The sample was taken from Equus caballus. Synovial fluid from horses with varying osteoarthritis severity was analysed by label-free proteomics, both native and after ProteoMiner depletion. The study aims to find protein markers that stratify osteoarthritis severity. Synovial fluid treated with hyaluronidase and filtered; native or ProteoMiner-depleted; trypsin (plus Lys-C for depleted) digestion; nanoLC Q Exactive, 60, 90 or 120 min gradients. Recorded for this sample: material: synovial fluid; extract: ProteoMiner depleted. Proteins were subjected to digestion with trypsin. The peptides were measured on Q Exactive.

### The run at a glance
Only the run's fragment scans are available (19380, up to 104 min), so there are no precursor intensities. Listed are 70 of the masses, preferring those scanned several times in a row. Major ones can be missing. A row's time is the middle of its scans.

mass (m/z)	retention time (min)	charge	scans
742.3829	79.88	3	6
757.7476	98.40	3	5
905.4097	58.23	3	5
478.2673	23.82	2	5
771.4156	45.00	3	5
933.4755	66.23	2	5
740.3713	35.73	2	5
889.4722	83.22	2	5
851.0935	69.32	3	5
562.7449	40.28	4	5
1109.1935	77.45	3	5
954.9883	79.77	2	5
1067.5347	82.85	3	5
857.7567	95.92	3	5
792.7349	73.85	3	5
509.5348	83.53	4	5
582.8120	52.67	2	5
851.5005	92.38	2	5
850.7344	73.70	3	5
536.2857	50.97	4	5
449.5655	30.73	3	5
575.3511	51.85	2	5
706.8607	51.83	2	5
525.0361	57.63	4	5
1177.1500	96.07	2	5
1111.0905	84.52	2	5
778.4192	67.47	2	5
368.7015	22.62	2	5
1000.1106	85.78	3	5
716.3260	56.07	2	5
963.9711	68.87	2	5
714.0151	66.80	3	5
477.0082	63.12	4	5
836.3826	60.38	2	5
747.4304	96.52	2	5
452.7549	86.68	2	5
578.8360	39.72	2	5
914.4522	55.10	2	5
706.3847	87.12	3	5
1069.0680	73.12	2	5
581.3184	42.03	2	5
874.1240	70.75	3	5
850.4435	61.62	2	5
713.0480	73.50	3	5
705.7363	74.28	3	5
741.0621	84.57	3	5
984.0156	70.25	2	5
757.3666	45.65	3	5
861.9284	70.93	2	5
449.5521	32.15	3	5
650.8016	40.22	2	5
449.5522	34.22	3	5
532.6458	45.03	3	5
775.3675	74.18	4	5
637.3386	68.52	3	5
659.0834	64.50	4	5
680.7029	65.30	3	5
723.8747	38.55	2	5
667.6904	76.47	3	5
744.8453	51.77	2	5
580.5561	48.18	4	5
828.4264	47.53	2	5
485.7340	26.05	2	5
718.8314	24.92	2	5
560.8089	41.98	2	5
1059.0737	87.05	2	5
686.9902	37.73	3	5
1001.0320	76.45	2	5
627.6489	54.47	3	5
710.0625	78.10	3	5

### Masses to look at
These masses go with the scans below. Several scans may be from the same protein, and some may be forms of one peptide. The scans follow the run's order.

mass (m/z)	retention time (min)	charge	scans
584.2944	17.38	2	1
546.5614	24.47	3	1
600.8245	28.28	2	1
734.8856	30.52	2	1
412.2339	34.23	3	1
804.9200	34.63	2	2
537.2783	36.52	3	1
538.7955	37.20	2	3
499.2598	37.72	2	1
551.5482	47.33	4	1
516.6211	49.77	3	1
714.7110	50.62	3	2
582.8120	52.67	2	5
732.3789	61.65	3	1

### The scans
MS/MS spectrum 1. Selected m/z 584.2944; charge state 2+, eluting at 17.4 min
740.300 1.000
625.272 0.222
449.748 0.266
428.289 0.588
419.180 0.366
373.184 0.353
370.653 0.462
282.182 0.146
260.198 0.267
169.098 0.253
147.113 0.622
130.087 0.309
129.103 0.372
Peak assignments: 129.103 [y1-H2O] | 130.087 [y1-NH3] | 147.113 [y1] | 169.098 [PA internal] | 260.198 [y2] | 282.182 [PAL internal] | 370.653 [b6++] | 373.184 [b3] | 419.180 [b7++] | 428.289 [y4] | 625.272 [b5] | 740.300 [b6]
Candidates, best first: {"RTDHDDPALK": "99%"}

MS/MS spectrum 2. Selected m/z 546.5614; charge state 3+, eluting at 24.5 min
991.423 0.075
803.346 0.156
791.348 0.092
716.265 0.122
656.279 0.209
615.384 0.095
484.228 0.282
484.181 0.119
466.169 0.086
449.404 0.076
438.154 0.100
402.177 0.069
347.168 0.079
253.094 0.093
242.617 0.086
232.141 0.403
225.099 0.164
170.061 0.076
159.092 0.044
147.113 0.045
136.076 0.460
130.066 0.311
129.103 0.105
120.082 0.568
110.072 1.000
Peak assignments: 110.072 [H immonium] | 120.082 [F immonium] | 136.076 [Y immonium] | 225.099 [b2] | 232.141 [y2] | 242.617 [y4++] | 253.094 [DH internal] | 347.168 [y3] | 402.177 [y7++] | 466.169 [b5-H2O] | 484.181 [b5] | 484.228 [y4] | 656.279 [y6] | 716.265 [b7-H2O] | 803.346 [y7] | 991.423 [y9]
Candidates, best first: {"HSDGSYSTFGDHDGR": "99%"}

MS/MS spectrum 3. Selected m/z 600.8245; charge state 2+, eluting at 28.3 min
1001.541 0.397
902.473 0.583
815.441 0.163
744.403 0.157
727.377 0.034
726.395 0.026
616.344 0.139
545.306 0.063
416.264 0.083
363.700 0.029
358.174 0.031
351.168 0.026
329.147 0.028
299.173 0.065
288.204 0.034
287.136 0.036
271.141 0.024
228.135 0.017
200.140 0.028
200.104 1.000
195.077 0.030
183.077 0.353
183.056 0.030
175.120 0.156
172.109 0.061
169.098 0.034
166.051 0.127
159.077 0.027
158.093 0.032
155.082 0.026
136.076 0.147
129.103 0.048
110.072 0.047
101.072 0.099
Peak assignments: 101.072 [Q immonium] | 158.093 [y1-NH3] | 159.077 [SA internal] | 172.109 [a2] | 175.120 [y1] | 183.077 [b2-NH3] | 200.104 [b2] | 200.140 [QV-CO internal] | 228.135 [QV internal] | 271.141 [AQA internal] | 287.136 [SAQ internal] | 288.204 [y2] | 299.173 [b3] | 329.147 [QAE internal] | 358.174 [SAQA internal] | 363.700 [y6-H2O++] | 416.264 [y3] | 545.306 [y4] | 616.344 [y5] | 726.395 [y6-H2O] | 727.377 [y6-NH3] | 744.403 [y6] | 815.441 [y7] | 902.473 [y8] | 1001.541 [y9]
Candidates, best first: {"AQVSAQAEQLR": "99%"}

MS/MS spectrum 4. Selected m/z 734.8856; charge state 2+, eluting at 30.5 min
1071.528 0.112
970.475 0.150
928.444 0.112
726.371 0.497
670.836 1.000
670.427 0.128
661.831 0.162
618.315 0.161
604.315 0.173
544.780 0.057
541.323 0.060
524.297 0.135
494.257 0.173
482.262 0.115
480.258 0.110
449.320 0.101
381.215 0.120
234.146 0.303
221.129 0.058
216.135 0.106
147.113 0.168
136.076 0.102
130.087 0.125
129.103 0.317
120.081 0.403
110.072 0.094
Peak assignments: 120.081 [F immonium] | 129.103 [y1-H2O] | 130.087 [y1-NH3] | 136.076 [Y immonium] | 147.113 [y1] | 216.135 [y2-H2O] | 234.146 [y2] | 381.215 [y3] | 482.262 [y4] | 494.257 [b8++] | 524.297 [b4-NH3] | 541.323 [b4] | 544.780 [b9++] | 618.315 [b10++] | 661.831 [b11++] | 726.371 [p-NH3++] | 928.444 [y8] | 970.475 [b8-NH3] | 1071.528 [b9-NH3]
Candidates, best first: {"RRVEPYGETFSK": "90%"}

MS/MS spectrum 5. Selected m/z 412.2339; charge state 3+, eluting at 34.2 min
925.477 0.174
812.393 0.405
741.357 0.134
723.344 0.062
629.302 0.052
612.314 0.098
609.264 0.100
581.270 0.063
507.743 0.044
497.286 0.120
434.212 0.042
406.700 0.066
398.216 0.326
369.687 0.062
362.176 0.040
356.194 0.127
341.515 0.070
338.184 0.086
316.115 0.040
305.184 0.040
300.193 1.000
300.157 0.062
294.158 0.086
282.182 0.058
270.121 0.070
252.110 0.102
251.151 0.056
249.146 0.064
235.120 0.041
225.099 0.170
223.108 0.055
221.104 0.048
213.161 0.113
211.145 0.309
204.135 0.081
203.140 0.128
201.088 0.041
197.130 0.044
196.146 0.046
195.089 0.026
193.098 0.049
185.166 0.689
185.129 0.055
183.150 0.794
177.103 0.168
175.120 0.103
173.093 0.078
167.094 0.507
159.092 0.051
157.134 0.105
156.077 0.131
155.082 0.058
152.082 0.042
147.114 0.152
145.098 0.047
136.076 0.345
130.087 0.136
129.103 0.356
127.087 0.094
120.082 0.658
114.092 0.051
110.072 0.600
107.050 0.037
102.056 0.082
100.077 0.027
Peak assignments: 102.056 [E immonium] | 110.072 [H immonium] | 129.103 [y1-H2O] | 130.087 [y1-NH3] | 147.114 [y1] | 185.166 [a2] | 204.135 [y2] | 213.161 [b2] | 249.146 [y4++] | 282.182 [PLA internal] | 316.115 [AED internal] | 341.515 [y9+++] | 362.176 [y6-H2O++] | 398.216 [y3] | 406.700 [y7++] | 497.286 [y4] | 612.314 [y5] | 723.344 [y6-H2O] | 741.357 [y6] | 812.393 [y7] | 925.477 [y8]
Candidates, best first: {"LVPLAEDVH[Carbamidomethyl]GK": "90%"}

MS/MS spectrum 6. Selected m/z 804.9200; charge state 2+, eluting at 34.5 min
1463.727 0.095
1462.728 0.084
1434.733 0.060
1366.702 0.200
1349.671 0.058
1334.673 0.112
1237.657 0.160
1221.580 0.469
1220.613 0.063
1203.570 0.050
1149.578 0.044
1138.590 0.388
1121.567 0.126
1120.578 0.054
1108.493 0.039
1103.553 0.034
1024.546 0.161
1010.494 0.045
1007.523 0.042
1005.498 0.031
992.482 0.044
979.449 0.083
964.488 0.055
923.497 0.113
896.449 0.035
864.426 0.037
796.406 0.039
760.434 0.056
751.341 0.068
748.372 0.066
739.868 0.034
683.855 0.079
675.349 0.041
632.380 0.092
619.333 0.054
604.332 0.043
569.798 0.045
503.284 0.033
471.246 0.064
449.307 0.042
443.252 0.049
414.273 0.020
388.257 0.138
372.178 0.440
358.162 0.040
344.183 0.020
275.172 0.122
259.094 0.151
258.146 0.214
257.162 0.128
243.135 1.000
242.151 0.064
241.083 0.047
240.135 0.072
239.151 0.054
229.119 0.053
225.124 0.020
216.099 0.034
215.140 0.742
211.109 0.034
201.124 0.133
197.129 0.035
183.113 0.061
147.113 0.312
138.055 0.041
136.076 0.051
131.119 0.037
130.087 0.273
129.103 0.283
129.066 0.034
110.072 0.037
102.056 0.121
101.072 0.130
Peak assignments: 101.072 [Q immonium] | 102.056 [E immonium] | 129.103 [y1-H2O] | 130.087 [y1-NH3] | 136.076 [Y immonium] | 147.113 [y1] | 201.124 [EV-CO internal] | 211.109 [EV-H2O internal] | 215.140 [a2] | 216.099 [NT internal] | 225.124 [b2-H2O] | 229.119 [EV internal] | 241.083 [EE-H2O internal] | 242.151 [LQ internal] | 243.135 [b2] | 257.162 [y2-H2O] | 258.146 [y2-NH3] | 259.094 [EE internal] | 275.172 [y2] | 344.183 [a3] | 358.162 [EEV internal] | 372.178 [b3] | 388.257 [y3] | 443.252 [a4] | 471.246 [b4] | 503.284 [y4] | 569.798 [y9++] | 604.332 [y5] | 619.333 [y10++] | 683.855 [y11++] | 739.868 [y12-NH3++] | 748.372 [y12++] | 760.434 [y6] | 796.406 [p-NH3++] | 923.497 [y7] | 1005.498 [b8] | 1007.523 [y8-NH3] | 1024.546 [y8] | 1120.578 [y9-H2O] | 1121.567 [y9-NH3] | 1138.590 [y9] | 1203.570 [b10-H2O] | 1221.580 [b10] | 1237.657 [y10] | 1334.673 [b11] | 1349.671 [y11-NH3] | 1366.702 [y11] | 1434.733 [a12] | 1462.728 [b12] | 1463.727 [b12 M+1]
Candidates, best first: {"LEEVNTYRTDLQK": "99%"}

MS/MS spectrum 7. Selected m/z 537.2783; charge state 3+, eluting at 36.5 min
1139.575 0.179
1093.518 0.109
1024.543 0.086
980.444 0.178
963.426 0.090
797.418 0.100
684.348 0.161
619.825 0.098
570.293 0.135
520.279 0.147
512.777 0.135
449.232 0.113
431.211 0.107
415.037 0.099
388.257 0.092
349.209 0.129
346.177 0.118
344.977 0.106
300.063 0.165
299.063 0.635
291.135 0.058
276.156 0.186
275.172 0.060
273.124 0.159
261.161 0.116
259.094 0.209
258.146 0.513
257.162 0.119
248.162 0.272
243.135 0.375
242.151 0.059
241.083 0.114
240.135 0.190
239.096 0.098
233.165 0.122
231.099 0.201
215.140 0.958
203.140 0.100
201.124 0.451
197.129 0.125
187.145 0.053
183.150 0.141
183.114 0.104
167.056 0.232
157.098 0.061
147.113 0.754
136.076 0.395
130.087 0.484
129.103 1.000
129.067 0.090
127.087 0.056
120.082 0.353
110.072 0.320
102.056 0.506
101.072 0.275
Compared with scan 6, this peptide measures about 0.99 Da heavier. Recurring here: scan 6's b2, y1, y2, y3 and y8. Moved by the same mass, divided by the ion's charge: scan 6's y9 to 1139.575, y9++ to 570.293, y10++ to 619.825, y11++ to 684.348.
Peak assignments: 101.072 [Q immonium] | 102.056 [E immonium] | 129.103 [y1-H2O] | 130.087 [y1-NH3] | 136.076 [Y immonium] | 147.113 [y1] | 215.140 [a2] | 243.135 [b2] | 257.162 [y2-H2O] | 258.146 [y2-NH3] | 275.172 [y2] | 388.257 [y3] | 512.777 [y8++] | 570.293 [y9++] | 619.825 [y10++] | 684.348 [y11++] | 1024.543 [y8] | 1139.575 [y9]
Candidates, best first: {"LEEVN[Deamidated]TYRTDLQK": "99%"}

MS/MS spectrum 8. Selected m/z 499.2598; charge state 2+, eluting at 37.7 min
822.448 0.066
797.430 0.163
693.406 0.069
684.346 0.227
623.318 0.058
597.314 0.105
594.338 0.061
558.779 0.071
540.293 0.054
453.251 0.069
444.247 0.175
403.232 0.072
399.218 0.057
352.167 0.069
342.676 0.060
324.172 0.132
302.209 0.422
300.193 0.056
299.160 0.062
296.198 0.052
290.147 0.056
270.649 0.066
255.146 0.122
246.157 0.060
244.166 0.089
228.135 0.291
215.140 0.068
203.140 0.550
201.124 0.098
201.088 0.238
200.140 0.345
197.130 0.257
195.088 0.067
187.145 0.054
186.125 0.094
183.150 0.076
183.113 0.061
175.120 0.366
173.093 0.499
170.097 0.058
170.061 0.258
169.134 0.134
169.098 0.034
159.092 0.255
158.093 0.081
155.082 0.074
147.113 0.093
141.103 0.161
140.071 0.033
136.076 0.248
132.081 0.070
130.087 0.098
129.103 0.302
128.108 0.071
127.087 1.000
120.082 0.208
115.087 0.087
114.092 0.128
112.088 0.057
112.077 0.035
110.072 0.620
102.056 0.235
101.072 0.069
Peak assignments: 102.056 [E immonium] | 110.072 [H immonium] | 112.088 [R-NH3 immonium] | 158.093 [y1-NH3] | 173.093 [a2] | 175.120 [y1] | 201.088 [b2] | 270.649 [y4++] | 290.147 [y2] | 299.160 [y5++] | 342.676 [y6++] | 399.218 [y7++] | 403.232 [y3] | 540.293 [y4] | 597.314 [y5] | 684.346 [y6] | 797.430 [y7]
Candidates, best first: {"AELSGHLDR": "99%"}

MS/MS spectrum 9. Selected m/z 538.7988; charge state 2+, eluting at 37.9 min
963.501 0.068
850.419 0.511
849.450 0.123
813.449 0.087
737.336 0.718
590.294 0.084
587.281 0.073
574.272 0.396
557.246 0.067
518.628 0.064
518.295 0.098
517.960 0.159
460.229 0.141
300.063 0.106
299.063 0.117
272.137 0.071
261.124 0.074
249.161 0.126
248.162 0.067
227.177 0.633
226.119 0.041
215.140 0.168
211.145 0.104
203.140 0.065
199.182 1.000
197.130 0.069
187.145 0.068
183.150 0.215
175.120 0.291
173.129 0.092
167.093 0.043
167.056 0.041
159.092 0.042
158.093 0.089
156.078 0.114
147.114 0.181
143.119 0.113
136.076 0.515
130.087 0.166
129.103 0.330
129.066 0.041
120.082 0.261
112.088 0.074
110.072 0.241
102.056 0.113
Peak assignments: 112.088 [R-NH3 immonium] | 136.076 [Y immonium] | 158.093 [y1-NH3] | 175.120 [y1] | 199.182 [a2] | 227.177 [b2] | 272.137 [y2-NH3] | 460.229 [y4] | 557.246 [y5-NH3] | 574.272 [y5] | 737.336 [y6] | 850.419 [y7] | 963.501 [y8]
Candidates, best first: {"LLIYNGNNR": "99%"}

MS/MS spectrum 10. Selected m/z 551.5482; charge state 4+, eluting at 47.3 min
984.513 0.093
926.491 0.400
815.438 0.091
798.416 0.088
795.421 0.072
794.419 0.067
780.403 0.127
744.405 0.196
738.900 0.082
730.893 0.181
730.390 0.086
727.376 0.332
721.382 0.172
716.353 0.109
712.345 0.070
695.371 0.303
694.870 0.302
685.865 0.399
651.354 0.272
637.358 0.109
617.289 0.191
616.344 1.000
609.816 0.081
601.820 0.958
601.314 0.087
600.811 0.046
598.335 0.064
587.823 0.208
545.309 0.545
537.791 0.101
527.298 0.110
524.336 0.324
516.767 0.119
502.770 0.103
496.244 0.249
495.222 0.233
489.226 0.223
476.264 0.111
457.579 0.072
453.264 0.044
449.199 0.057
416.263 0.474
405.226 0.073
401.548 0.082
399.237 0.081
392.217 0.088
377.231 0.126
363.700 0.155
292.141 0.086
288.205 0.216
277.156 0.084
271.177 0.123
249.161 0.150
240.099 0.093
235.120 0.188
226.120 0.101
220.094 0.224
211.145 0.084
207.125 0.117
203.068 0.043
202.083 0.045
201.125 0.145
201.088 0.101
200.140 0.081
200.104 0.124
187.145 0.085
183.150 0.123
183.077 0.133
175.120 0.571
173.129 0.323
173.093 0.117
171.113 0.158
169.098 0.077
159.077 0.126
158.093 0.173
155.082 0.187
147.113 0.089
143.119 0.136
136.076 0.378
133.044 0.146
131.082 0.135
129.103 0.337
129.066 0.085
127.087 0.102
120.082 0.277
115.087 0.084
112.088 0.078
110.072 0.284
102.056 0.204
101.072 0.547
Compared with scan 3, the neutral mass is about 1002.53 Da heavier. The peaks in common include that scan's y1, y2, y3, y4, y5, y6 and y7.
Peak assignments: 101.072 [Q immonium] | 102.056 [E immonium] | 110.072 [H immonium] | 112.088 [R-NH3 immonium] | 127.087 [GP-CO internal] | 131.082 [SA-CO internal] | 143.119 [a2] | 155.082 [GP internal] | 158.093 [y1-NH3] | 159.077 [SA internal] | 171.113 [b2] | 173.093 [AE-CO internal] | 175.120 [y1] | 183.077 [AE-H2O internal] | 200.104 [AQ internal] | 201.088 [AE internal] | 207.125 [PH-CO internal] | 235.120 [PH internal] | 271.177 [y2-NH3] | 288.205 [y2] | 292.141 [GPH internal] | 363.700 [y6-H2O++] | 377.231 [a4] | 399.237 [y3-NH3] | 401.548 [b11+++] | 405.226 [b4] | 416.263 [y3] | 476.264 [b5] | 527.298 [y4-H2O] | 537.791 [b10++] | 545.309 [y4] | 598.335 [y5-H2O] | 601.820 [b11++] | 616.344 [y5] | 651.354 [b12++] | 685.865 [b13-H2O++] | 694.870 [b13++] | 695.371 [b13++ M+1] | 721.382 [b14-H2O++] | 727.376 [y6-NH3] | 730.390 [b14++] | 744.405 [y6] | 794.419 [b15++] | 798.416 [y7-NH3] | 815.438 [y7] | 984.513 [y9-NH3]
Candidates, best first: {"LGPHAEELRAQVSAQAEQLR": "99%"}

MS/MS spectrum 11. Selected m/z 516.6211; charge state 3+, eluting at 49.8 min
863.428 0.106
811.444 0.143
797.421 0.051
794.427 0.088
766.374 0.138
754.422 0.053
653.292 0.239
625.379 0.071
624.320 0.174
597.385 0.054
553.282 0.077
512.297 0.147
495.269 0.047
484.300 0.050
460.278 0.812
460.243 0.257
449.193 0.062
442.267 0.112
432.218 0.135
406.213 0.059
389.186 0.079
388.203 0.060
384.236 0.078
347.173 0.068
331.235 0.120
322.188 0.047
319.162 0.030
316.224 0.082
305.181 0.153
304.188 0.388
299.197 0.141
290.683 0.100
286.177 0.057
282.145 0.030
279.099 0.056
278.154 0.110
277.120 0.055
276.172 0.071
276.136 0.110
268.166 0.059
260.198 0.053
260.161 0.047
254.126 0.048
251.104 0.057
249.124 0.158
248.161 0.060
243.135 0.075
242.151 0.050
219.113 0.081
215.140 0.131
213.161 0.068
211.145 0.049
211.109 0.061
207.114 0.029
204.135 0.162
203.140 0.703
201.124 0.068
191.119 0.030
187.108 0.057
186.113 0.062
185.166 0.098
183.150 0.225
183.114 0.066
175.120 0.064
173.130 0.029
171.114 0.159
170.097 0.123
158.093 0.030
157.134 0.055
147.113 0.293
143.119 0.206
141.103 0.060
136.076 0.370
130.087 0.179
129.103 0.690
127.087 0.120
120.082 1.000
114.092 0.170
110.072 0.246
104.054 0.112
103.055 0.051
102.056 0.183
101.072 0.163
Peak assignments: 101.072 [Q immonium] | 102.056 [E immonium] | 104.054 [M immonium] | 120.082 [F immonium] | 129.103 [y1-H2O] | 130.087 [y1-NH3] | 147.113 [y1] | 211.109 [b2-NH3] | 242.151 [GLA internal] | 278.154 [y2] | 304.188 [b5-H2O++] | 347.173 [AFQ internal] | 384.236 [b3] | 388.203 [y3-H2O] | 389.186 [y3-NH3] | 406.213 [y3] | 484.300 [a4] | 495.269 [b4-NH3] | 512.297 [b4] | 553.282 [y4] | 597.385 [a5] | 624.320 [y5] | 625.379 [b5] | 754.422 [b6] | 794.427 [y7] | 811.444 [b7]
Candidates, best first: {"LNRQLEGLAFQMK": "99%"}

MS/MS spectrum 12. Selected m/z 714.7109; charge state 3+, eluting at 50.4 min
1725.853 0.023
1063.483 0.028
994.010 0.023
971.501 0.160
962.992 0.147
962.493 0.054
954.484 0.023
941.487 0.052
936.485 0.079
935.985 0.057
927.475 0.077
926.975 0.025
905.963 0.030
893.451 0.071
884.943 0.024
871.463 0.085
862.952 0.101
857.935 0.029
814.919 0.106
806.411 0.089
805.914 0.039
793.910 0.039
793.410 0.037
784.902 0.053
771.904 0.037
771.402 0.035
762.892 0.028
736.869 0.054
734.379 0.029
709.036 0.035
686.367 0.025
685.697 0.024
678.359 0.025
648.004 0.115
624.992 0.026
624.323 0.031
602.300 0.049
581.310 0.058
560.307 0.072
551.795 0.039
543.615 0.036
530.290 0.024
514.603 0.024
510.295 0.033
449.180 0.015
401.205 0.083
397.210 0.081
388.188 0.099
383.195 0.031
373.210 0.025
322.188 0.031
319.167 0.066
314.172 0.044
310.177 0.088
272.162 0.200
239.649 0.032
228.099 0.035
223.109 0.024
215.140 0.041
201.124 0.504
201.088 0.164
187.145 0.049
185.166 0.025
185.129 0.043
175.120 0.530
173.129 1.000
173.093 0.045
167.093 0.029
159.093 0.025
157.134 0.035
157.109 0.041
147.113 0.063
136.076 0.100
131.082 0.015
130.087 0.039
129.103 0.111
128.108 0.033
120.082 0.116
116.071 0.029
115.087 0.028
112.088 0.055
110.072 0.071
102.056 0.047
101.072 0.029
Against scan 8, this peptide measures about 1144.61 Da heavier. Recurring here: that scan's y1. Shifted by that mass, divided by the ion's charge: scan 8's y5++ to 871.463 (y14++ here), y7++ to 971.501 (y16++ here).
Peak assignments: 101.072 [Q immonium] | 102.056 [E immonium] | 110.072 [H immonium] | 112.088 [R-NH3 immonium] | 120.082 [F immonium] | 157.109 [y1-H2O] | 157.134 [LA-CO internal] | 173.093 [AE-CO internal] | 173.129 [a2] | 175.120 [y1] | 185.129 [LA internal] | 201.088 [AE internal] | 201.124 [b2] | 239.649 [y3++] | 272.162 [b3] | 314.172 [LAE internal] | 373.210 [a4] | 383.195 [b4-H2O] | 401.205 [b4] | 551.795 [y8-NH3++] | 560.307 [y8++] | 581.310 [b11-H2O++] | 624.323 [y15+++] | 648.004 [y16+++] | 685.697 [y17+++] | 709.036 [p-NH3+++] | 734.379 [y11-NH3++] | 762.892 [y12-NH3++] | 771.402 [y12++] | 771.904 [y12++ M+1] | 805.914 [y13-H2O++] | 806.411 [y13-NH3++] | 814.919 [y13++] | 862.952 [y14-NH3++] | 871.463 [y14++] | 926.975 [y15-H2O++] | 927.475 [y15-NH3++] | 935.985 [y15++] | 936.485 [y15++ M+1] | 962.493 [y16-H2O++] | 962.992 [y16-NH3++] | 971.501 [y16++]
Candidates, best first: {"SLAELSGHLDRQVEEFRR": "90%"}

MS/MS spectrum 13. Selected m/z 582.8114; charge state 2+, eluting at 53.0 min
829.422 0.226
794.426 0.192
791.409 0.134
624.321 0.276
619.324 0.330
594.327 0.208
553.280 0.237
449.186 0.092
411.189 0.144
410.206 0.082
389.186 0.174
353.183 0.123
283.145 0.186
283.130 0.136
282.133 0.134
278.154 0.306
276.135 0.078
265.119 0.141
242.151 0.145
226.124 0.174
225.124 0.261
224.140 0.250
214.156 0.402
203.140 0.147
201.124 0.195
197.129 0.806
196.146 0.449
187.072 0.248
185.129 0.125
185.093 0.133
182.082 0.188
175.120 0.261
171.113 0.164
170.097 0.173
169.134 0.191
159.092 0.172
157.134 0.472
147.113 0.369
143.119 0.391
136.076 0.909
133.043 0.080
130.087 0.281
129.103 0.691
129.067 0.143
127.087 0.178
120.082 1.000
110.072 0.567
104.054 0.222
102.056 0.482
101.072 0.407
Compared with scan 11, the neutral mass is about 383.23 Da lighter. The peaks in common include scan 11's y1, y2, y4, y5 and y7. Shifted by that mass: that scan's b5 to 242.151 (b2 here).
Peak assignments: 101.072 [a1] | 102.056 [E immonium] | 104.054 [M immonium] | 120.082 [F immonium] | 129.103 [y1-H2O] | 130.087 [y1-NH3] | 147.113 [y1] | 214.156 [a2] | 224.140 [b2-H2O] | 225.124 [b2-NH3] | 242.151 [b2] | 278.154 [y2] | 353.183 [b3-H2O] | 389.186 [y3-NH3] | 410.206 [b4-H2O] | 411.189 [b4-NH3] | 553.280 [y4] | 594.327 [b6-H2O] | 624.321 [y5] | 794.426 [y7]
Candidates, best first: {"QLEGLAFQMK": "99%"}

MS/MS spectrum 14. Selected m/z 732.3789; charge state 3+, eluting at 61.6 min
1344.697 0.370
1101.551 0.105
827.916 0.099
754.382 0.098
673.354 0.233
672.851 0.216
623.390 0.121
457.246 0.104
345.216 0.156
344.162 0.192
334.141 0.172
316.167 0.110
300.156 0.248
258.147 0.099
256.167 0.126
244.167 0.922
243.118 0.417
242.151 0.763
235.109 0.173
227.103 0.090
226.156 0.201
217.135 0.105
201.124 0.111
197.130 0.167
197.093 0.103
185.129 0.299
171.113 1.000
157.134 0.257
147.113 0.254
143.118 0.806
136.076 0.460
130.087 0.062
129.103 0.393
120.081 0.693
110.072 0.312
Peak assignments: 120.081 [F immonium] | 129.103 [y1-H2O] | 130.087 [y1-NH3] | 136.076 [Y immonium] | 143.118 [a2] | 147.113 [y1] | 157.134 [AL-CO internal] | 171.113 [b2] | 185.129 [AL internal] | 201.124 [VT internal] | 226.156 [y2-H2O] | 242.151 [b3] | 244.167 [y2] | 256.167 [ALA internal] | 300.156 [LAD internal] | 334.141 [ADF internal] | 345.216 [y3] | 672.851 [y13++] | 673.354 [y13++ M+1] | 754.382 [y14++] | 827.916 [y15++] | 1344.697 [y13]
Candidates, best first: {"AVALADFYPFGAERGDAVTPK": "90%"}

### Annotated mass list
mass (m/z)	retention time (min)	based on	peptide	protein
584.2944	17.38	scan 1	RTDHDDPALK	CILP2
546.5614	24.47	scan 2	HSDGSYSTFGDHDGR	Pregnancy zone protein (F6REX3)
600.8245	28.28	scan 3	AQVSAQAEQLR	APOA4
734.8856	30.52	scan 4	RRVEPYGETFSK	APOA4
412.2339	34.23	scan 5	LVPLAEDVH[Carbamidomethyl]GK	APOA4
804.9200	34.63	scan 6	LEEVNTYRTDLQK	APOA4
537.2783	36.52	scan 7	LEEVN[Deamidated]TYRTDLQK	APOA4
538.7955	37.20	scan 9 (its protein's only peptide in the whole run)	LLIYNGNNR	IGL (rests on one peptide)
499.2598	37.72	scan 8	AELSGHLDR	APOA4
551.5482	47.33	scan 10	LGPHAEELRAQVSAQAEQLR	APOA4
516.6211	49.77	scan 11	LNRQLEGLAFQMK	APOA4
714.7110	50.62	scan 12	SLAELSGHLDRQVEEFRR	APOA4
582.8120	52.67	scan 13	QLEGLAFQMK	APOA4
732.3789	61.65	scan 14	AVALADFYPFGAERGDAVTPK	SNED1

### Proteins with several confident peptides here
- Scans 3, 4, 5, 6, 7, 8, 10, 11, 12 and 13: 9 peptides of Apolipoprotein A-IV (APOA4, A0A5F5PEE6). These scans cover residues 66-78, 135-154, 234-246, 267-277 and 288-316 of its 381 residues.